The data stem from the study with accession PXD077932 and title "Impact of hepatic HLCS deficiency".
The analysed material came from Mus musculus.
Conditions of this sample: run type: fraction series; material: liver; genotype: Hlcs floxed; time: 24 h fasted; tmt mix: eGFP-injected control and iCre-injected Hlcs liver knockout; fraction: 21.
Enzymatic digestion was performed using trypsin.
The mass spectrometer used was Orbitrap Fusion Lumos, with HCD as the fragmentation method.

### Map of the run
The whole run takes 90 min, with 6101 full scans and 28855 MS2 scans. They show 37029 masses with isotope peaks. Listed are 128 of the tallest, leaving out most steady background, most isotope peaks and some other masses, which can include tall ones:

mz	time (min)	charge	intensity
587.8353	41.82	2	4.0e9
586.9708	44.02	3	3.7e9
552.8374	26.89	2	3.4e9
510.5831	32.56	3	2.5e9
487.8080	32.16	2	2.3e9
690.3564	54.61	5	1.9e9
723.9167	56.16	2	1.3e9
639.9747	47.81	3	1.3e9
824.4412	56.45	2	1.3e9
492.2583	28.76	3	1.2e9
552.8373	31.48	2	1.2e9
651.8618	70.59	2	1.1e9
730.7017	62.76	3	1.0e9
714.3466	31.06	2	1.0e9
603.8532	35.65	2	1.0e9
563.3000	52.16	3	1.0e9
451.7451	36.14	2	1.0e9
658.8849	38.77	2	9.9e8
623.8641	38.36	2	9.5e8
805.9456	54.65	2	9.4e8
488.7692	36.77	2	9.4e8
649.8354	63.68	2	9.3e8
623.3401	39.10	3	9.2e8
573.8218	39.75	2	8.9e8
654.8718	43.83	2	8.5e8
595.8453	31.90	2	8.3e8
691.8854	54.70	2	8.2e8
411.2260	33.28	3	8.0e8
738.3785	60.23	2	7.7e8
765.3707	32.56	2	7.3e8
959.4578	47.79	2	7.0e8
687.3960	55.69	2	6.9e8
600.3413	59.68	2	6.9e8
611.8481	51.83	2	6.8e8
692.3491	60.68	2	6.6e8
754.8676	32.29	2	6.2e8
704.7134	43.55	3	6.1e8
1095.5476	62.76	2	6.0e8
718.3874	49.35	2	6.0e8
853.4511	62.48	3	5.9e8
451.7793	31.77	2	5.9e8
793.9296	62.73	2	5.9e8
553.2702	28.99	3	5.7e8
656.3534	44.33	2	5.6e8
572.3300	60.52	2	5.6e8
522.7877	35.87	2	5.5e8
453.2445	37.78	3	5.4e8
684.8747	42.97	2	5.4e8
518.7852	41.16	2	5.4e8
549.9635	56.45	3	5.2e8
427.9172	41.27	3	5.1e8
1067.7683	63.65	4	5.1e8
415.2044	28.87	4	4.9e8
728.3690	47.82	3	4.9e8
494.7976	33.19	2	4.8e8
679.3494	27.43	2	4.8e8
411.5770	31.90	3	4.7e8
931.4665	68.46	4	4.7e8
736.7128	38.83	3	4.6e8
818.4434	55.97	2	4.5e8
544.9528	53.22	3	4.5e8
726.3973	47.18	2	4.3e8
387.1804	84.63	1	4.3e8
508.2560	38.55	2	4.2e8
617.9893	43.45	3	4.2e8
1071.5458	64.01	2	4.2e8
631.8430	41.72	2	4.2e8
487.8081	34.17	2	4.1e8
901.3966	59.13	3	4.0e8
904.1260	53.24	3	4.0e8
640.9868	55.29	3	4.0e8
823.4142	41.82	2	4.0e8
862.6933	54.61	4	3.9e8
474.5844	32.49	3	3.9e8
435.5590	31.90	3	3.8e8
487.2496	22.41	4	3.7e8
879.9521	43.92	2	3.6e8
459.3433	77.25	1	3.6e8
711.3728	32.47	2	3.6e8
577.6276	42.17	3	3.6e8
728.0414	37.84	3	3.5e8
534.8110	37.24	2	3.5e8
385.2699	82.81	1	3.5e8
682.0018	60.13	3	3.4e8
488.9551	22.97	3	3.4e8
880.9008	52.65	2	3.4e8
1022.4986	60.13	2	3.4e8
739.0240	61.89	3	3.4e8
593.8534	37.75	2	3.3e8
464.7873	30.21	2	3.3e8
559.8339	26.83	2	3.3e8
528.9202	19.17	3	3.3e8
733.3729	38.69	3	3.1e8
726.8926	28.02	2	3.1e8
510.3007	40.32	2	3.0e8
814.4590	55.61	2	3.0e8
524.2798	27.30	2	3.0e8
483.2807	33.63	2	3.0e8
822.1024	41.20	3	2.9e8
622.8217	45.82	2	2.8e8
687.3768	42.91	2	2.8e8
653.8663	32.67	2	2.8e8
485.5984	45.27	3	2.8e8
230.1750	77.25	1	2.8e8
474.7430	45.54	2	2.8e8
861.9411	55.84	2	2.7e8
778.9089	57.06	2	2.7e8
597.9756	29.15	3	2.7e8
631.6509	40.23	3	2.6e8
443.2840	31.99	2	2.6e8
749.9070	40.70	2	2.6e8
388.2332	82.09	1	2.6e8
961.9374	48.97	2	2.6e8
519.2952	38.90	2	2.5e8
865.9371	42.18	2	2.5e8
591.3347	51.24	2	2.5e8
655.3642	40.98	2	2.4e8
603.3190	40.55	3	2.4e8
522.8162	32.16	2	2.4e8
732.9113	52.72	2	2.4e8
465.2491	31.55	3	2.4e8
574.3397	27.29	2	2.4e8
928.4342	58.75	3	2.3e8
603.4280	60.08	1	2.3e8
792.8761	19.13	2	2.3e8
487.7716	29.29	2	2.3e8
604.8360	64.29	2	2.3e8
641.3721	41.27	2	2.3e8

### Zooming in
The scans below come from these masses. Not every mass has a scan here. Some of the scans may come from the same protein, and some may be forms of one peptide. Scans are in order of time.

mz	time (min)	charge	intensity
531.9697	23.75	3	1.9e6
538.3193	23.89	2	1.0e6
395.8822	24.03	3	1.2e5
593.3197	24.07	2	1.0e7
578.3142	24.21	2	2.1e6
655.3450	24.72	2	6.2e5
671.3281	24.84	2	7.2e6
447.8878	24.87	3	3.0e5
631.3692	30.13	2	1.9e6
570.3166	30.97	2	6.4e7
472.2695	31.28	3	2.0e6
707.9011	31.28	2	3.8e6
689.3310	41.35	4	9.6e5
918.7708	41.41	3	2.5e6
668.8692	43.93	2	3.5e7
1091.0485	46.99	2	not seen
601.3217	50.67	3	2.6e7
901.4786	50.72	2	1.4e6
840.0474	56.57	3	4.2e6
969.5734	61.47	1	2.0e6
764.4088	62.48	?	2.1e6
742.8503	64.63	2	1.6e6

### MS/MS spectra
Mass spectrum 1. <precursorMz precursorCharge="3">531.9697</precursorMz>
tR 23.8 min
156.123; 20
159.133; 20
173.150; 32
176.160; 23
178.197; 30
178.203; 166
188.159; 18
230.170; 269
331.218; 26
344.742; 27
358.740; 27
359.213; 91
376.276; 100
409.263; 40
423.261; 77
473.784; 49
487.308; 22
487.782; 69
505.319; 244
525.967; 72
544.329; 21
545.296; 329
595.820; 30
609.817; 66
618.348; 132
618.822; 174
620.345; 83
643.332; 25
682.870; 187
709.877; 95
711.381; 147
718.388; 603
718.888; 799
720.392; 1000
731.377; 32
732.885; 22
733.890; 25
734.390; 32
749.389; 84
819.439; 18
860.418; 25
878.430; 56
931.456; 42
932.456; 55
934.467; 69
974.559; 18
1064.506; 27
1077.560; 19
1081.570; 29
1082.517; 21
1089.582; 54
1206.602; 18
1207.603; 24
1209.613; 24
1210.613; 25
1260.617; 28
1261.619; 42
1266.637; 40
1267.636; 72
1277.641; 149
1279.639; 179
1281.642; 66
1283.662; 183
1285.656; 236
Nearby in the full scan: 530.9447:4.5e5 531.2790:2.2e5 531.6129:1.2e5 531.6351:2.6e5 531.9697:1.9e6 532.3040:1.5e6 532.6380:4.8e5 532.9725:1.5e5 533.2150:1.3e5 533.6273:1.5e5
What it could be:
  [TMT6plex]-EK[TMT6plex]EEN[Deamidated]EK[TMT6plex] | 99%
Source protein: Proteasome subunit alpha type-7 (Psma7, Q9Z2U0)
Labelled peaks: {"230.170": "whole tag", "331.218": "a1", "358.740": "b2++", "359.213": "b1", "376.276": "y1", "423.261": "b3++", "487.308": "y2-H2O", "487.782": "b4++", "505.319": "y2", "525.967": "precursor-H2O+++", "545.296": "b5++", "609.817": "b6++", "618.348": "y6++", "620.345": "y3", "731.377": "y4-H2O", "749.389": "y4", "860.418": "y5-H2O", "878.430": "y5", "974.559": "b4", "1089.582": "b5"}

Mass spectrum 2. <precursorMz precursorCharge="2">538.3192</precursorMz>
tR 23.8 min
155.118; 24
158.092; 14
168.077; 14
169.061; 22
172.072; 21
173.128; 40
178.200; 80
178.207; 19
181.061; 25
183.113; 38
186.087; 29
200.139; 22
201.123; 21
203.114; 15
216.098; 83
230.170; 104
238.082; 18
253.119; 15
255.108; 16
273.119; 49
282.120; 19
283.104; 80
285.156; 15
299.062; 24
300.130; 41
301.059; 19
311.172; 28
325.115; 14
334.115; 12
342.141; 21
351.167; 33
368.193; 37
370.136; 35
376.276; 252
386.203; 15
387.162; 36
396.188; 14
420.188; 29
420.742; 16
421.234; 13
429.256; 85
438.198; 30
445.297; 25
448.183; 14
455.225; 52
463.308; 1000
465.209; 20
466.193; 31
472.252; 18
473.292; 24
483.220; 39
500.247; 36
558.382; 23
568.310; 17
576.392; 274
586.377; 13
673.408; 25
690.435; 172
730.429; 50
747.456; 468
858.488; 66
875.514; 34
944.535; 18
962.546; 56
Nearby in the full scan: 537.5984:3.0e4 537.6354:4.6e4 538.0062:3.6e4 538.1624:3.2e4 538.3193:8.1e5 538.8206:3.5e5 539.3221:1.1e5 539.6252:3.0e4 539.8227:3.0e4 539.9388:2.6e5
What it could be:
  ISQGNISK[TMT6plex] | 99%
Source protein: Signal recognition particle subunit SRP72 (Srp72, F8VQC1)
Labelled peaks: {"158.092": "int(QG-CO)", "172.072": "int(GN)", "173.128": "a2", "183.113": "b2-H2O", "186.087": "int(QG)", "201.123": "b2", "216.098": "int(SQ)", "230.170": "whole tag", "255.108": "int(SQG-H2O)", "273.119": "int(SQG)", "285.156": "int(GNI)", "300.130": "int(QGN)", "311.172": "b3-H2O", "368.193": "b4-H2O", "376.276": "y1", "386.203": "b4", "387.162": "int(SQGN)", "429.256": "y6-H2O++", "445.297": "y2-H2O", "463.308": "y2", "472.252": "a5", "483.220": "b5-NH3", "500.247": "b5", "558.382": "y3-H2O", "576.392": "y3", "673.408": "y4-NH3", "690.435": "y4", "730.429": "y5-NH3", "747.456": "y5", "858.488": "y6-NH3", "875.514": "y6", "944.535": "y7-H2O", "962.546": "y7"}

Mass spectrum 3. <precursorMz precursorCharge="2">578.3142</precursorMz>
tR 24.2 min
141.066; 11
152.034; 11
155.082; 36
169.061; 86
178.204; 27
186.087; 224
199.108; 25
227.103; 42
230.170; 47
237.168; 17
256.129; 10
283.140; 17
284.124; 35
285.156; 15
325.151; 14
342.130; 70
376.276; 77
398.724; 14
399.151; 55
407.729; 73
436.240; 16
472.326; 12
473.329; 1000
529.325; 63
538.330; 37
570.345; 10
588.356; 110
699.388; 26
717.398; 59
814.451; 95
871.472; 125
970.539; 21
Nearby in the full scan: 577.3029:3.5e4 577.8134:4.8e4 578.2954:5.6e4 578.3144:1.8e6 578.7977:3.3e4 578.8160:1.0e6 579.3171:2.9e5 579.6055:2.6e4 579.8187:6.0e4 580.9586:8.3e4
What it could be:
  GQVGPEDPK[TMT6plex] | 99%
Source protein: Opioid growth factor receptor (Ogfr, Q99PG2)
Labelled peaks: {"155.082": "int(GP)", "169.061": "b2-NH3", "186.087": "b2", "199.108": "int(PE-CO)", "227.103": "int(PE)", "230.170": "whole tag", "284.124": "int(GPE)", "285.156": "b3", "325.151": "b4-NH3", "342.130": "int(PED)", "376.276": "y1", "398.724": "y5-H2O++", "399.151": "int(GPED)", "407.729": "y5++", "436.240": "y6++", "473.329": "y2", "570.345": "y3-H2O", "588.356": "y3", "699.388": "y4-H2O", "717.398": "y4", "814.451": "y5", "871.472": "y6", "970.539": "y7"}

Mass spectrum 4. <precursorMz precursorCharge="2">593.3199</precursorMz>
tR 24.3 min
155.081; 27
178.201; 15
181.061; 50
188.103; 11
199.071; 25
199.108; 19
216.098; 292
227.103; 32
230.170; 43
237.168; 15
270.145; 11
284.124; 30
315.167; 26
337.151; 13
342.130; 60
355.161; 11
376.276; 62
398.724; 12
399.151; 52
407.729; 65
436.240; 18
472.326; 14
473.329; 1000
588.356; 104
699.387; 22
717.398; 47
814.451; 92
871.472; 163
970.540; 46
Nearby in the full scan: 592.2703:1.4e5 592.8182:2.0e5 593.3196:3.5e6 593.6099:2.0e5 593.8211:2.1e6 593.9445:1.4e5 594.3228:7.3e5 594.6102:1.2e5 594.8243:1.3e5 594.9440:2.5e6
What it could be:
  SQVGPEDPK[TMT6plex] | 99%
Source protein: Opioid growth factor receptor (Ogfr, Q99PG2)
Labelled peaks: {"155.081": "int(GP)", "188.103": "a2", "199.071": "b2-NH3", "199.108": "int(PE-CO)", "216.098": "b2", "227.103": "int(PE)", "230.170": "whole tag", "284.124": "int(GPE)", "315.167": "b3", "342.130": "int(PED)", "355.161": "b4-NH3", "376.276": "y1", "398.724": "y5-H2O++", "399.151": "int(GPED)", "407.729": "y5++", "436.240": "y6++", "473.329": "y2", "588.356": "y3", "699.387": "y4-H2O", "717.398": "y4", "814.451": "y5", "871.472": "y6", "970.540": "y7"}

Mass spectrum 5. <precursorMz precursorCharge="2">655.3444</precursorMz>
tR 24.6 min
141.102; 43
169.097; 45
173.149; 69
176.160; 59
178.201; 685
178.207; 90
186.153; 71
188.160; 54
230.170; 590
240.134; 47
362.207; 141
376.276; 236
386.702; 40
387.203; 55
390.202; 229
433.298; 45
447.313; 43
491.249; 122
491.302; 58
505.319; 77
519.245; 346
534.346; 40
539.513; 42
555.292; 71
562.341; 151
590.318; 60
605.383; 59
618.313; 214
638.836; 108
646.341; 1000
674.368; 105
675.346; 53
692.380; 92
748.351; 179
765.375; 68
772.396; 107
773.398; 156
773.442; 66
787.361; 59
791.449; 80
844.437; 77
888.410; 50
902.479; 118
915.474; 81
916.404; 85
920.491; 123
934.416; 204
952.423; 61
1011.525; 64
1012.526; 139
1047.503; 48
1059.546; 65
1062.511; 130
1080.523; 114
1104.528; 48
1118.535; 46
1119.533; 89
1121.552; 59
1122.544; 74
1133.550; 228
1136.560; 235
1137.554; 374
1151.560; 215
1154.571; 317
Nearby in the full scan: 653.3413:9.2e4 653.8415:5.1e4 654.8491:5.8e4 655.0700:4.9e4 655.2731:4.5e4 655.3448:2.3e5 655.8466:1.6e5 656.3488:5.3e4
What it could be: no peptide assigned

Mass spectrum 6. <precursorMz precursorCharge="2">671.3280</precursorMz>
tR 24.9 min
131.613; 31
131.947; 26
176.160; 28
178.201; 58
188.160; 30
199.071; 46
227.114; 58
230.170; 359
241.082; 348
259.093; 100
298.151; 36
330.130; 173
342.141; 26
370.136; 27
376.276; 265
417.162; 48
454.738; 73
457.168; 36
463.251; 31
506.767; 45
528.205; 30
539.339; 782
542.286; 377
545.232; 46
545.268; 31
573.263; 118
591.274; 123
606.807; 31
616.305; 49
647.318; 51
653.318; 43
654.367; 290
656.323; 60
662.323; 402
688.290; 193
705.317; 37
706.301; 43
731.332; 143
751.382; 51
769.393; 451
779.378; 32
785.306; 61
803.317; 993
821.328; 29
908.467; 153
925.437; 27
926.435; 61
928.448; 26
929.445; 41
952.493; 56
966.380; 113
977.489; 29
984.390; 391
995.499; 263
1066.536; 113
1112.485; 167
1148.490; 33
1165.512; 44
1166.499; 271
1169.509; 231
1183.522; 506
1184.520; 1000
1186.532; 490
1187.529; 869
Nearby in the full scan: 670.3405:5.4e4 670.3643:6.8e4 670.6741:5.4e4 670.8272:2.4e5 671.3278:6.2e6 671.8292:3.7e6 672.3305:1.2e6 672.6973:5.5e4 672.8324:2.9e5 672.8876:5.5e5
What it could be:
  [Acetyl]-SEASRDDYK[TMT6plex] | 99%
Source protein: MIF4G domain-containing protein (Mif4gd, Q3UBZ5)
Labelled peaks: {"230.170": "whole tag", "241.082": "b2-H2O", "259.093": "b2", "330.130": "b3", "376.276": "y1", "417.162": "b4", "454.738": "y5-NH3++", "463.251": "y5++", "506.767": "y6++", "539.339": "y2", "542.286": "y7++", "545.268": "a5", "573.263": "b5", "606.807": "y8++", "654.367": "y3", "662.323": "precursor-H2O++", "688.290": "b6", "751.382": "y4-H2O", "769.393": "y4", "785.306": "b7-H2O", "803.317": "b7", "908.467": "y5-NH3", "966.380": "b8", "995.499": "y6-NH3", "1066.536": "y7-NH3"}

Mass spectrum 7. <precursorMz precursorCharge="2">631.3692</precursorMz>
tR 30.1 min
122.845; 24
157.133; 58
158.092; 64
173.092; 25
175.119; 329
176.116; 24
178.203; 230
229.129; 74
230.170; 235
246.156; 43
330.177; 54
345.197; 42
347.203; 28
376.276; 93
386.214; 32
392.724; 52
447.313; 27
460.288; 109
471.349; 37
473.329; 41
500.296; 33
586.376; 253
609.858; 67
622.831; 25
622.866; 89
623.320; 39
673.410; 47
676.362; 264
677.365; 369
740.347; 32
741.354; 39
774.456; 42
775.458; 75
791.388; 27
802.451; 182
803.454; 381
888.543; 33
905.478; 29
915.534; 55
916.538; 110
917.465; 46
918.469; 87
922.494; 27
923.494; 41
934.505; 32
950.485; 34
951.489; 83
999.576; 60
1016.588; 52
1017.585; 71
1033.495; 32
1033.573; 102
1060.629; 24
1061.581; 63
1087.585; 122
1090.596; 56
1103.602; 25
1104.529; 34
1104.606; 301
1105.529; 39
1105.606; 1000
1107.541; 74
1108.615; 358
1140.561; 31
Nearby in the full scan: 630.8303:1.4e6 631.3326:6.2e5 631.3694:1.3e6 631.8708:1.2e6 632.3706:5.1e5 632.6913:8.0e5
What it could be:
  [TMT6plex]-KLDSELTAR | 45%
  K[TMT6plex]LDSELTAR | 45%
Positional isomers that this scan does not fully resolve.
Source protein: Protein diaphanous homolog 1 (Diaph1, O08808)
Labelled peaks (first sequence): {"158.092": "y1-NH3", "175.119": "y1", "229.129": "y2-NH3", "230.170": "whole tag", "246.156": "y2", "330.177": "y3-NH3", "347.203": "y3", "392.724": "b5-H2O++", "460.288": "y4", "471.349": "b2", "586.376": "b3", "673.410": "b4", "676.362": "y6", "774.456": "a5", "791.388": "y7", "802.451": "b5", "915.534": "b6", "1016.588": "b7"}

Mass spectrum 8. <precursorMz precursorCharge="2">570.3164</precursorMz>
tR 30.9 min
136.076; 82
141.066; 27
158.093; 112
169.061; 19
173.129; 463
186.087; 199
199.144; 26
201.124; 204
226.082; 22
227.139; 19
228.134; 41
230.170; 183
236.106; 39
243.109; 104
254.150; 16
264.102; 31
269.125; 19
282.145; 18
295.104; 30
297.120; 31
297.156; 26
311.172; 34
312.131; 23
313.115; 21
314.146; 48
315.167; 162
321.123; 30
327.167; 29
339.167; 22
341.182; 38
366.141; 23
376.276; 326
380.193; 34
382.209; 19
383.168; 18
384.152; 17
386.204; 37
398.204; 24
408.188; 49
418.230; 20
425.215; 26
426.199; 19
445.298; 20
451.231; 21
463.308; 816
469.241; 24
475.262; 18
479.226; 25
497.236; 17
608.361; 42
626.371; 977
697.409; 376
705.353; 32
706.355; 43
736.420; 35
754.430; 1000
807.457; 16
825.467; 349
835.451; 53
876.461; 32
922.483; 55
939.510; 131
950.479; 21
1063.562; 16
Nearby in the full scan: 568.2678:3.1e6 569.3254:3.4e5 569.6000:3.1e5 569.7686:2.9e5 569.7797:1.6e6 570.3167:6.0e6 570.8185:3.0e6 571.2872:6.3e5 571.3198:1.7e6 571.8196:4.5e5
What it could be:
  SLNAGAYSK[TMT6plex] | 99%
Source protein: Palmitoyl-protein thioesterase 1 (Ppt1, O88531)
Labelled peaks: {"136.076": "Y immonium", "158.093": "int(NA-CO)", "173.129": "a2", "186.087": "int(NA)", "201.124": "b2", "228.134": "int(LN)", "230.170": "whole tag", "243.109": "int(NAG)", "297.156": "b3-H2O", "314.146": "int(NAGA)", "315.167": "b3", "376.276": "y1", "386.204": "b4", "425.215": "b5-H2O", "426.199": "b5-NH3", "445.298": "y2-H2O", "463.308": "y2", "497.236": "b6-NH3", "608.361": "y3-H2O", "626.371": "y3", "697.409": "y4", "736.420": "y5-H2O", "754.430": "y5", "807.457": "y6-H2O", "825.467": "y6", "922.483": "y7-NH3", "939.510": "y7"}

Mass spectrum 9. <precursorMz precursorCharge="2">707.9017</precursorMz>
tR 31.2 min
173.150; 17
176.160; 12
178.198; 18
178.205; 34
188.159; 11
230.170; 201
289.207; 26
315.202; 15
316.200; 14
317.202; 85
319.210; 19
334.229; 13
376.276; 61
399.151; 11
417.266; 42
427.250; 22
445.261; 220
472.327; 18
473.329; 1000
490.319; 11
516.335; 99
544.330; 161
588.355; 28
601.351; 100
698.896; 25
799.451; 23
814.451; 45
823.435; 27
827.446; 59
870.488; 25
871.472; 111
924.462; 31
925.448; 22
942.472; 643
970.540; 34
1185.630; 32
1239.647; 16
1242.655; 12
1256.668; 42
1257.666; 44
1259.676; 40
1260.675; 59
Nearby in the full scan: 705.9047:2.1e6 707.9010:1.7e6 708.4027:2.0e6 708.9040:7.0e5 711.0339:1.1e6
Against scan 4, the neutral mass is about 229.16 Da heavier. The peaks in common include that scan's y1, y2, y3, y5, y6 and y7. Shifted by that mass: that scan's b2 to 445.261, b3 to 544.330.
What it could be:
  [TMT6plex]-SQVGPEDPK[TMT6plex] | 99%
Source protein: Opioid growth factor receptor (Ogfr, Q99PG2)
Labelled peaks: {"230.170": "whole tag", "289.207": "a1", "317.202": "b1", "376.276": "y1", "399.151": "int(GPED)", "417.266": "a2", "427.250": "b2-H2O", "445.261": "b2", "473.329": "y2", "516.335": "a3", "544.330": "b3", "588.355": "y3", "601.351": "b4", "698.896": "precursor-H2O++", "799.451": "a6", "814.451": "y5", "827.446": "b6", "871.472": "y6", "924.462": "b7-H2O", "925.448": "b7-NH3", "942.472": "b7", "970.540": "y7"}

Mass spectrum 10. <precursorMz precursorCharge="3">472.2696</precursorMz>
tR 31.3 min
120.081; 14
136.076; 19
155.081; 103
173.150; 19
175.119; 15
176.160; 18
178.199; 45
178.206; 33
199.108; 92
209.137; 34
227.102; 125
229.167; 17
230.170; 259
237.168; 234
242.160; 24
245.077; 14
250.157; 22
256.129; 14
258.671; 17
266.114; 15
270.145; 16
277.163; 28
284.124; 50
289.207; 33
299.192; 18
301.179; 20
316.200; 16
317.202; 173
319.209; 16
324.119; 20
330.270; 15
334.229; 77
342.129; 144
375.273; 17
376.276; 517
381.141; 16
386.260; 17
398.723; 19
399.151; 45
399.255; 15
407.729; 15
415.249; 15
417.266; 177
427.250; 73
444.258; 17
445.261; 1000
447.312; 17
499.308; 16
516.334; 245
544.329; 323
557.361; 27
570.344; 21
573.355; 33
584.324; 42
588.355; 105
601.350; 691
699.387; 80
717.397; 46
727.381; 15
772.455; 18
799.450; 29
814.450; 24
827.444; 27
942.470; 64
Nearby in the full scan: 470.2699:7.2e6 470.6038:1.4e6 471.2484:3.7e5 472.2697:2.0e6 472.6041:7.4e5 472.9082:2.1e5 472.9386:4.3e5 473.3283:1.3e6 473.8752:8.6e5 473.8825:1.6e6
The same neutral mass as scan 9, in a different charge state and at about the same time. Recurring here: that scan's b2, b3, b4, b6, b7, y1, y3 and y5.
What it could be:
  [TMT6plex]-SQVGPEDPK[TMT6plex] | 99%
Source protein: Opioid growth factor receptor (Ogfr, Q99PG2)
Labelled peaks: {"155.081": "int(GP)", "199.108": "int(PE-CO)", "227.102": "int(PE)", "230.170": "whole tag", "237.168": "y2++", "245.077": "int(ED)", "266.114": "int(GPE-H2O)", "284.124": "int(GPE)", "289.207": "a1", "317.202": "b1", "324.119": "int(PED-H2O)", "342.129": "int(PED)", "376.276": "y1", "398.723": "y5-H2O++", "399.151": "int(GPED)", "407.729": "y5++", "417.266": "a2", "427.250": "b2-H2O", "445.261": "b2", "516.334": "a3", "544.329": "b3", "570.344": "y3-H2O", "573.355": "a4", "584.324": "b4-NH3", "588.355": "y3", "601.350": "b4", "699.387": "y4-H2O", "717.397": "y4", "799.450": "a6", "814.450": "y5", "827.444": "b6", "942.470": "b7"}

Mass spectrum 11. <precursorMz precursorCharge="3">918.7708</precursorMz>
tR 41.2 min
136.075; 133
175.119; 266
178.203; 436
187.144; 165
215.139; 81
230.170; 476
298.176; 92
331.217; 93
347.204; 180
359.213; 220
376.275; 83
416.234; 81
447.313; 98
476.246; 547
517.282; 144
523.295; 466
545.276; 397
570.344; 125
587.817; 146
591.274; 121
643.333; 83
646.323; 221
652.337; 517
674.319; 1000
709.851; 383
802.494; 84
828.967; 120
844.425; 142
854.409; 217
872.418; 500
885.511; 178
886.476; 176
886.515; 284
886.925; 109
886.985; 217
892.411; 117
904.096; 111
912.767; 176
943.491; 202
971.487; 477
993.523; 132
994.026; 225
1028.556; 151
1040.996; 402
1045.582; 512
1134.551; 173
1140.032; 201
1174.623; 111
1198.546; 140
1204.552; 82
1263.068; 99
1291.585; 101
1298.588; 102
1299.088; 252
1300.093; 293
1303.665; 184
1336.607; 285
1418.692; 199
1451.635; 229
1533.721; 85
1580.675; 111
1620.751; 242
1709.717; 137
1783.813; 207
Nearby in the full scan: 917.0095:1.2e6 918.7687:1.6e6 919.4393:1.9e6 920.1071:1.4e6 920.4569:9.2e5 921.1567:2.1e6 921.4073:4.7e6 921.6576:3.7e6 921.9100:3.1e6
What it could be:
  [TMT6plex]-EGEEPTVYSDDEEPK[TMT6plex]DETAR | 99%
Source protein: Membrane-associated progesterone receptor component 1 (Pgrmc1, O55022)
Labelled peaks: {"136.075": "Y immonium", "175.119": "y1", "230.170": "whole tag", "298.176": "int(PTV)", "331.217": "a1", "347.204": "y3", "359.213": "b1", "416.234": "b2", "476.246": "y4", "517.282": "a3", "523.295": "y7++", "545.276": "b3", "570.344": "int(PK[TMT6plex]D)", "587.817": "y8++", "591.274": "y5", "643.333": "y9-H2O++", "646.323": "a4", "652.337": "y9++", "674.319": "b4", "709.851": "y10++", "844.425": "a6", "854.409": "b6-H2O", "872.418": "b6", "892.411": "y13++", "912.767": "precursor-H2O+++", "943.491": "a7", "971.487": "b7", "1028.556": "y7-NH3", "1040.996": "y16++", "1045.582": "y7", "1134.551": "b8", "1140.032": "b16++", "1174.623": "y8", "1198.546": "y19++", "1204.552": "b17++", "1303.665": "y9", "1336.607": "b10", "1418.692": "y10", "1451.635": "b11", "1533.721": "y11", "1580.675": "b12", "1620.751": "y12", "1709.717": "b13", "1783.813": "y13"}

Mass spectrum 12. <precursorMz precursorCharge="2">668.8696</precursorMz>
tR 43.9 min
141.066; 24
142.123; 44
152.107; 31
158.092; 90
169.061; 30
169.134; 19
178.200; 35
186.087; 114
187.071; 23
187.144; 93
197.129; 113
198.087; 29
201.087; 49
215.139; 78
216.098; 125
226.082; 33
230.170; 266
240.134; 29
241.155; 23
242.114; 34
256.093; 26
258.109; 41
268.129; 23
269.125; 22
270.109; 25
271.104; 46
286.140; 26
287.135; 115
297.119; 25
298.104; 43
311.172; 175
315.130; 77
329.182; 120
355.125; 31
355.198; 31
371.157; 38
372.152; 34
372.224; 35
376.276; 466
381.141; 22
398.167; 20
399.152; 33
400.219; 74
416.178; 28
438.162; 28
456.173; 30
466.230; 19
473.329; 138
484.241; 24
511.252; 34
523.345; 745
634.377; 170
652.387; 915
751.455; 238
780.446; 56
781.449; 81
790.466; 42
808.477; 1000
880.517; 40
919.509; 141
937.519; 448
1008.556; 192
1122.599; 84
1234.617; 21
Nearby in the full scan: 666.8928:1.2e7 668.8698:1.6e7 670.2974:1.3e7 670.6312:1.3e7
What it could be:
  LTNAEGVEFK[TMT6plex] | 99%
Source protein: Signal recognition particle subunit SRP72 (Srp72, F8VQC1)
Labelled peaks: {"158.092": "int(NA-CO)", "169.061": "int(EG-H2O)", "186.087": "int(NA)", "187.071": "int(EG)", "187.144": "a2", "197.129": "b2-H2O", "198.087": "int(TN-H2O)", "201.087": "int(AE)", "215.139": "b2", "216.098": "int(TN)", "230.170": "whole tag", "258.109": "int(AEG)", "268.129": "int(EGV-H2O)", "269.125": "int(TNA-H2O)", "286.140": "int(EGV)", "287.135": "int(TNA)", "297.119": "int(NAE-H2O)", "311.172": "b3-H2O", "315.130": "int(NAE)", "329.182": "b3", "372.152": "int(NAEG)", "372.224": "a4", "376.276": "y1", "400.219": "b4", "416.178": "int(TNAE)", "511.252": "b5-H2O", "523.345": "y2", "634.377": "y3-H2O", "652.387": "y3", "751.455": "y4", "790.466": "y5-H2O", "808.477": "y5", "919.509": "y6-H2O", "937.519": "y6", "1008.556": "y7", "1122.599": "y8"}

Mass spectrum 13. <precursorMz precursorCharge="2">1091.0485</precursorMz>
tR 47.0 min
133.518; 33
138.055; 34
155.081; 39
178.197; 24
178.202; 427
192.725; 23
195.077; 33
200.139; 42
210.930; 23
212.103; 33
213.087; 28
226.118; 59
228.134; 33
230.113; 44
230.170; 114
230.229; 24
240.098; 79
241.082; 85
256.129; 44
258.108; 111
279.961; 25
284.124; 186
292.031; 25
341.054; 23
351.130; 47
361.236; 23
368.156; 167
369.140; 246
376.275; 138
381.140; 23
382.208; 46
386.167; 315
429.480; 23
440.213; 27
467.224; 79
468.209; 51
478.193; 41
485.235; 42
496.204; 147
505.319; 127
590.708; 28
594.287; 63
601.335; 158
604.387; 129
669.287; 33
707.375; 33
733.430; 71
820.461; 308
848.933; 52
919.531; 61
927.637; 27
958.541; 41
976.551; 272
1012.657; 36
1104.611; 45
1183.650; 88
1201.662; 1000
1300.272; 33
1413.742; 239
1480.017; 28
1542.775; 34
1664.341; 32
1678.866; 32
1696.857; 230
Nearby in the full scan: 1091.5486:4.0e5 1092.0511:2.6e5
What it could be:
  QEQVPGEPDPQGVSEVEK[TMT6plex] | 99%
Source protein: Opioid growth factor receptor (Ogfr, Q99PG2)
Labelled peaks: {"155.081": "int(PG)", "200.139": "int(QV-CO)", "213.087": "int(PD)", "226.118": "int(PQ)", "228.134": "int(QV)", "230.113": "a2", "230.170": "whole tag", "240.098": "b2-H2O", "241.082": "b2-NH3", "258.108": "b2", "284.124": "int(PGE)", "368.156": "b3-H2O", "369.140": "b3-NH3", "376.275": "y1", "382.208": "int(QVPG)", "386.167": "b3", "467.224": "b4-H2O", "468.209": "b4-NH3", "485.235": "b4", "496.204": "int(PGEPD)", "505.319": "y2", "594.287": "int(PDPQGV)", "601.335": "y9++", "604.387": "y3", "707.375": "y11++", "733.430": "y4", "820.461": "y5", "848.933": "y14++", "919.531": "y6", "958.541": "y7-H2O", "976.551": "y7", "1104.611": "y8", "1183.650": "y9-H2O", "1201.662": "y9", "1413.742": "y11", "1542.775": "y12", "1696.857": "y14"}

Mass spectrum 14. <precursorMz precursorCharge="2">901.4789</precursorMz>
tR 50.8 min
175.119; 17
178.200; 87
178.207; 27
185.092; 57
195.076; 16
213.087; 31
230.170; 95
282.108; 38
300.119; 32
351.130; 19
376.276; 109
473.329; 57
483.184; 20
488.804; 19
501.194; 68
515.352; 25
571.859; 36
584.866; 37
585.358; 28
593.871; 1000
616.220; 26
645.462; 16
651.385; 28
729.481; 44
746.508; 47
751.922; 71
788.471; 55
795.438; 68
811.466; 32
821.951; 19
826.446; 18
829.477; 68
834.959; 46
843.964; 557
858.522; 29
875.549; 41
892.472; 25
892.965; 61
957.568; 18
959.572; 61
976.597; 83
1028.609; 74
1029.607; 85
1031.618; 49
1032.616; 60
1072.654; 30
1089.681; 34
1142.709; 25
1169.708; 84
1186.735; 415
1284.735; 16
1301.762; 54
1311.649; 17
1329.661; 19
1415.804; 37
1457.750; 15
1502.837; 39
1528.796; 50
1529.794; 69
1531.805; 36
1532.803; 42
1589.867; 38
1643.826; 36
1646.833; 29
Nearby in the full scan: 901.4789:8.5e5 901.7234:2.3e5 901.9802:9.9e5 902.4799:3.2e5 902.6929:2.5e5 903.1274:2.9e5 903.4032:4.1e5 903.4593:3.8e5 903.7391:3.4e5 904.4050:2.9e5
What it could be:
  DPSSNDPLTETIRK[TMT6plex] | 99%
Source protein: Murinoglobulin-1 (Mug1, P28665)
Labelled peaks: {"185.092": "a2", "195.076": "b2-H2O", "213.087": "b2", "230.170": "whole tag", "282.108": "b3-H2O", "300.119": "b3", "376.276": "y1", "483.184": "b5-H2O", "501.194": "b5", "515.352": "y2-NH3", "584.866": "y8-H2O++", "585.358": "y8-NH3++", "593.871": "y8++", "616.220": "b6", "645.462": "y3", "651.385": "y9++", "729.481": "y4-NH3", "746.508": "y4", "751.922": "y11++", "795.438": "y12++", "834.959": "y13-H2O++", "843.964": "y13++", "858.522": "y5-NH3", "875.549": "y5", "892.472": "precursor-H2O++", "892.965": "precursor-NH3++", "959.572": "y6-NH3", "976.597": "y6", "1072.654": "y7-NH3", "1089.681": "y7", "1169.708": "y8-NH3", "1186.735": "y8", "1284.735": "y9-NH3", "1301.762": "y9", "1415.804": "y10", "1502.837": "y11", "1589.867": "y12"}

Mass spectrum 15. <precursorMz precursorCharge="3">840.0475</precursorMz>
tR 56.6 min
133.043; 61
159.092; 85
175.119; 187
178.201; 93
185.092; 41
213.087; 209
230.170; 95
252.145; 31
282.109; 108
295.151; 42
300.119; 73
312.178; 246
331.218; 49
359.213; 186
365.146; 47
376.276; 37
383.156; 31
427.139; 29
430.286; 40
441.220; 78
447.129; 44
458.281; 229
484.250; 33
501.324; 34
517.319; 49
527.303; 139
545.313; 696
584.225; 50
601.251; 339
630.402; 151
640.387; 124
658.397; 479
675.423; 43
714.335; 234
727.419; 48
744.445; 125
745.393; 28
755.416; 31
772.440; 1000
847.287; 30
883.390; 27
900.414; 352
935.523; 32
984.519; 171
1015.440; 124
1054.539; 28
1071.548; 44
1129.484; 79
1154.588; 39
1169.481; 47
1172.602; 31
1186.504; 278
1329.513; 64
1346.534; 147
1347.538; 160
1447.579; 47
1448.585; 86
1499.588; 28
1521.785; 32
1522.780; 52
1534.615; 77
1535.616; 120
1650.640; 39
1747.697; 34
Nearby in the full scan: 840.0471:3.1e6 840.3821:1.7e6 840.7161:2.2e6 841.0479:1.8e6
What it could be:
  [TMT6plex]-EVSINPDSTC[Carbamidomethyl]GNDWIC[Carbamidomethyl]EHR | 99%
Source protein: Alpha-amylase 1 (Amy1, P00687)
Labelled peaks: {"133.043": "C(cam) immonium", "159.092": "W immonium", "175.119": "y1", "185.092": "int(PD-CO)", "213.087": "int(PD)", "230.170": "whole tag", "282.109": "int(PDS-H2O)", "295.151": "y2-NH3", "300.119": "int(PDS)", "312.178": "y2", "331.218": "a1", "359.213": "b1", "427.139": "int(C[Carbamidomethyl]EH)", "430.286": "a2", "441.220": "y3", "447.129": "int(C[Carbamidomethyl]GND)", "458.281": "b2", "517.319": "a3", "527.303": "b3-H2O", "545.313": "b3", "584.225": "y4-NH3", "601.251": "y4", "630.402": "a4", "640.387": "b4-H2O", "658.397": "b4", "714.335": "y5", "744.445": "a5", "755.416": "b5-NH3", "772.440": "b5", "883.390": "y6-NH3", "900.414": "y6", "984.519": "b7", "1015.440": "y7", "1071.548": "b8", "1129.484": "y8", "1154.588": "b9-H2O", "1169.481": "y9-NH3", "1172.602": "b9", "1186.504": "y9", "1329.513": "y10-NH3", "1346.534": "y10", "1347.538": "y10 isotope", "1447.579": "y11", "1534.615": "y12", "1535.616": "y12 isotope"}

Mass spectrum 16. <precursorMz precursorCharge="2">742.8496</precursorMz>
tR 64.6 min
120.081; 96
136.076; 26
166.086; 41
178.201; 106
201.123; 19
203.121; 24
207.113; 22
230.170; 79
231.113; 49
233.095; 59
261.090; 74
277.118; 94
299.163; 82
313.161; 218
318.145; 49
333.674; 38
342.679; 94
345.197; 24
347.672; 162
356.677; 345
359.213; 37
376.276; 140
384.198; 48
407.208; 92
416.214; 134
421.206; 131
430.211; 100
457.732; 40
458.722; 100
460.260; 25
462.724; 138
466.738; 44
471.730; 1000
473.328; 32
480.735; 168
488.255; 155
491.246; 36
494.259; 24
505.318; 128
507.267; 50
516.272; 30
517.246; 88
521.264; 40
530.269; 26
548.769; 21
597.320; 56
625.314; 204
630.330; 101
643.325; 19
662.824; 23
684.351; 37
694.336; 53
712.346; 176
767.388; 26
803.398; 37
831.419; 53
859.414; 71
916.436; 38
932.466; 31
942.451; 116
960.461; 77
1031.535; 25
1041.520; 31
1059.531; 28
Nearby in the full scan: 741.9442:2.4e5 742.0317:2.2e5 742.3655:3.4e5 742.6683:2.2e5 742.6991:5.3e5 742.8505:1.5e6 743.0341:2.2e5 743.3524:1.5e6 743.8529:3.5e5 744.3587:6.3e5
What it could be:
  [TMT6plex]-EEHSFTVMEF | 99%
Source protein: Murinoglobulin-1 (Mug1, P28665) (or a close relative)
Labelled peaks: {"120.081": "F immonium", "166.086": "y1", "201.123": "int(TV)", "230.170": "whole tag", "233.095": "int(ME-CO)", "261.090": "int(ME)", "277.118": "y2-H2O", "359.213": "b1", "421.206": "b5-H2O++", "430.211": "b5++", "460.260": "a2", "471.730": "b6-H2O++", "480.735": "b6++", "488.255": "b2", "521.264": "b7-H2O++", "530.269": "b7++", "597.320": "a3", "625.314": "b3", "684.351": "a4", "694.336": "b4-H2O", "712.346": "b4", "831.419": "a5", "859.414": "b5", "932.466": "a6", "942.451": "b6-H2O", "960.461": "b6", "1031.535": "a7", "1041.520": "b7-H2O", "1059.531": "b7"}

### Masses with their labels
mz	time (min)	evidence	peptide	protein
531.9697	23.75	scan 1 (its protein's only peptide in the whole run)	[TMT6plex]-EK[TMT6plex]EEN[Deamidated]EK[TMT6plex]	Psma7 (rests on one peptide)
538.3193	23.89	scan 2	ISQGNISK[TMT6plex]	Srp72
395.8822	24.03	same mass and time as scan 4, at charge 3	SQVGPEDPK[TMT6plex]	Ogfr
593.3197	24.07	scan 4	SQVGPEDPK[TMT6plex]	Ogfr
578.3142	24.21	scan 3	GQVGPEDPK[TMT6plex]	Ogfr
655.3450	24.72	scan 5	unknown	-
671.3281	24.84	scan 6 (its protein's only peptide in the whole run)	[Acetyl]-SEASRDDYK[TMT6plex]	Mif4gd (rests on one peptide)
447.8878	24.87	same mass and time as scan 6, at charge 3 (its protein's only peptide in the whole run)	[Acetyl]-SEASRDDYK[TMT6plex]	Mif4gd (rests on one peptide)
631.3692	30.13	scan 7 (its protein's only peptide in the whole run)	[TMT6plex]-KLDSELTAR (site uncertain)	Diaph1 (rests on one peptide)
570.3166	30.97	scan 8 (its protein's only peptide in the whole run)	SLNAGAYSK[TMT6plex]	Ppt1 (rests on one peptide)
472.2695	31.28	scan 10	[TMT6plex]-SQVGPEDPK[TMT6plex]	Ogfr
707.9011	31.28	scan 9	[TMT6plex]-SQVGPEDPK[TMT6plex]	Ogfr
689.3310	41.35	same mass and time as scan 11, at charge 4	[TMT6plex]-EGEEPTVYSDDEEPK[TMT6plex]DETAR	Pgrmc1
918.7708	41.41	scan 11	[TMT6plex]-EGEEPTVYSDDEEPK[TMT6plex]DETAR	Pgrmc1
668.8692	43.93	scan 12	LTNAEGVEFK[TMT6plex]	Srp72
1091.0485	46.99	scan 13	QEQVPGEPDPQGVSEVEK[TMT6plex]	Ogfr
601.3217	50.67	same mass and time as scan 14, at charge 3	DPSSNDPLTETIRK[TMT6plex]	Mug1
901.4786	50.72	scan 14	DPSSNDPLTETIRK[TMT6plex]	Mug1
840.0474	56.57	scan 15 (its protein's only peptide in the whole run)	[TMT6plex]-EVSINPDSTC[Carbamidomethyl]GNDWIC[Carbamidomethyl]EHR	Amy1 (rests on one peptide)
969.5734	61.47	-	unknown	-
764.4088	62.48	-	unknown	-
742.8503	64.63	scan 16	[TMT6plex]-EEHSFTVMEF	Mug1 (or a close relative)

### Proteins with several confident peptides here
- Scans 2 and 12: 2 peptides of Signal recognition particle subunit SRP72 (Srp72, F8VQC1). These scans cover residues 288-297 and 384-391 of its 671 residues.
- Scans 3, 4, 9, 10 and 13: 3 peptides of Opioid growth factor receptor (Ogfr, Q99PG2). These scans cover residues 375-392, 473-481 and 518-526 of its 633 residues.
- Scans 14 and 16: 2 peptides of Murinoglobulin-1 (Mug1, P28665). These scans cover residues 215-224 and 722-735 of its 1476 residues. 1 of the peptides could also come from a close relative.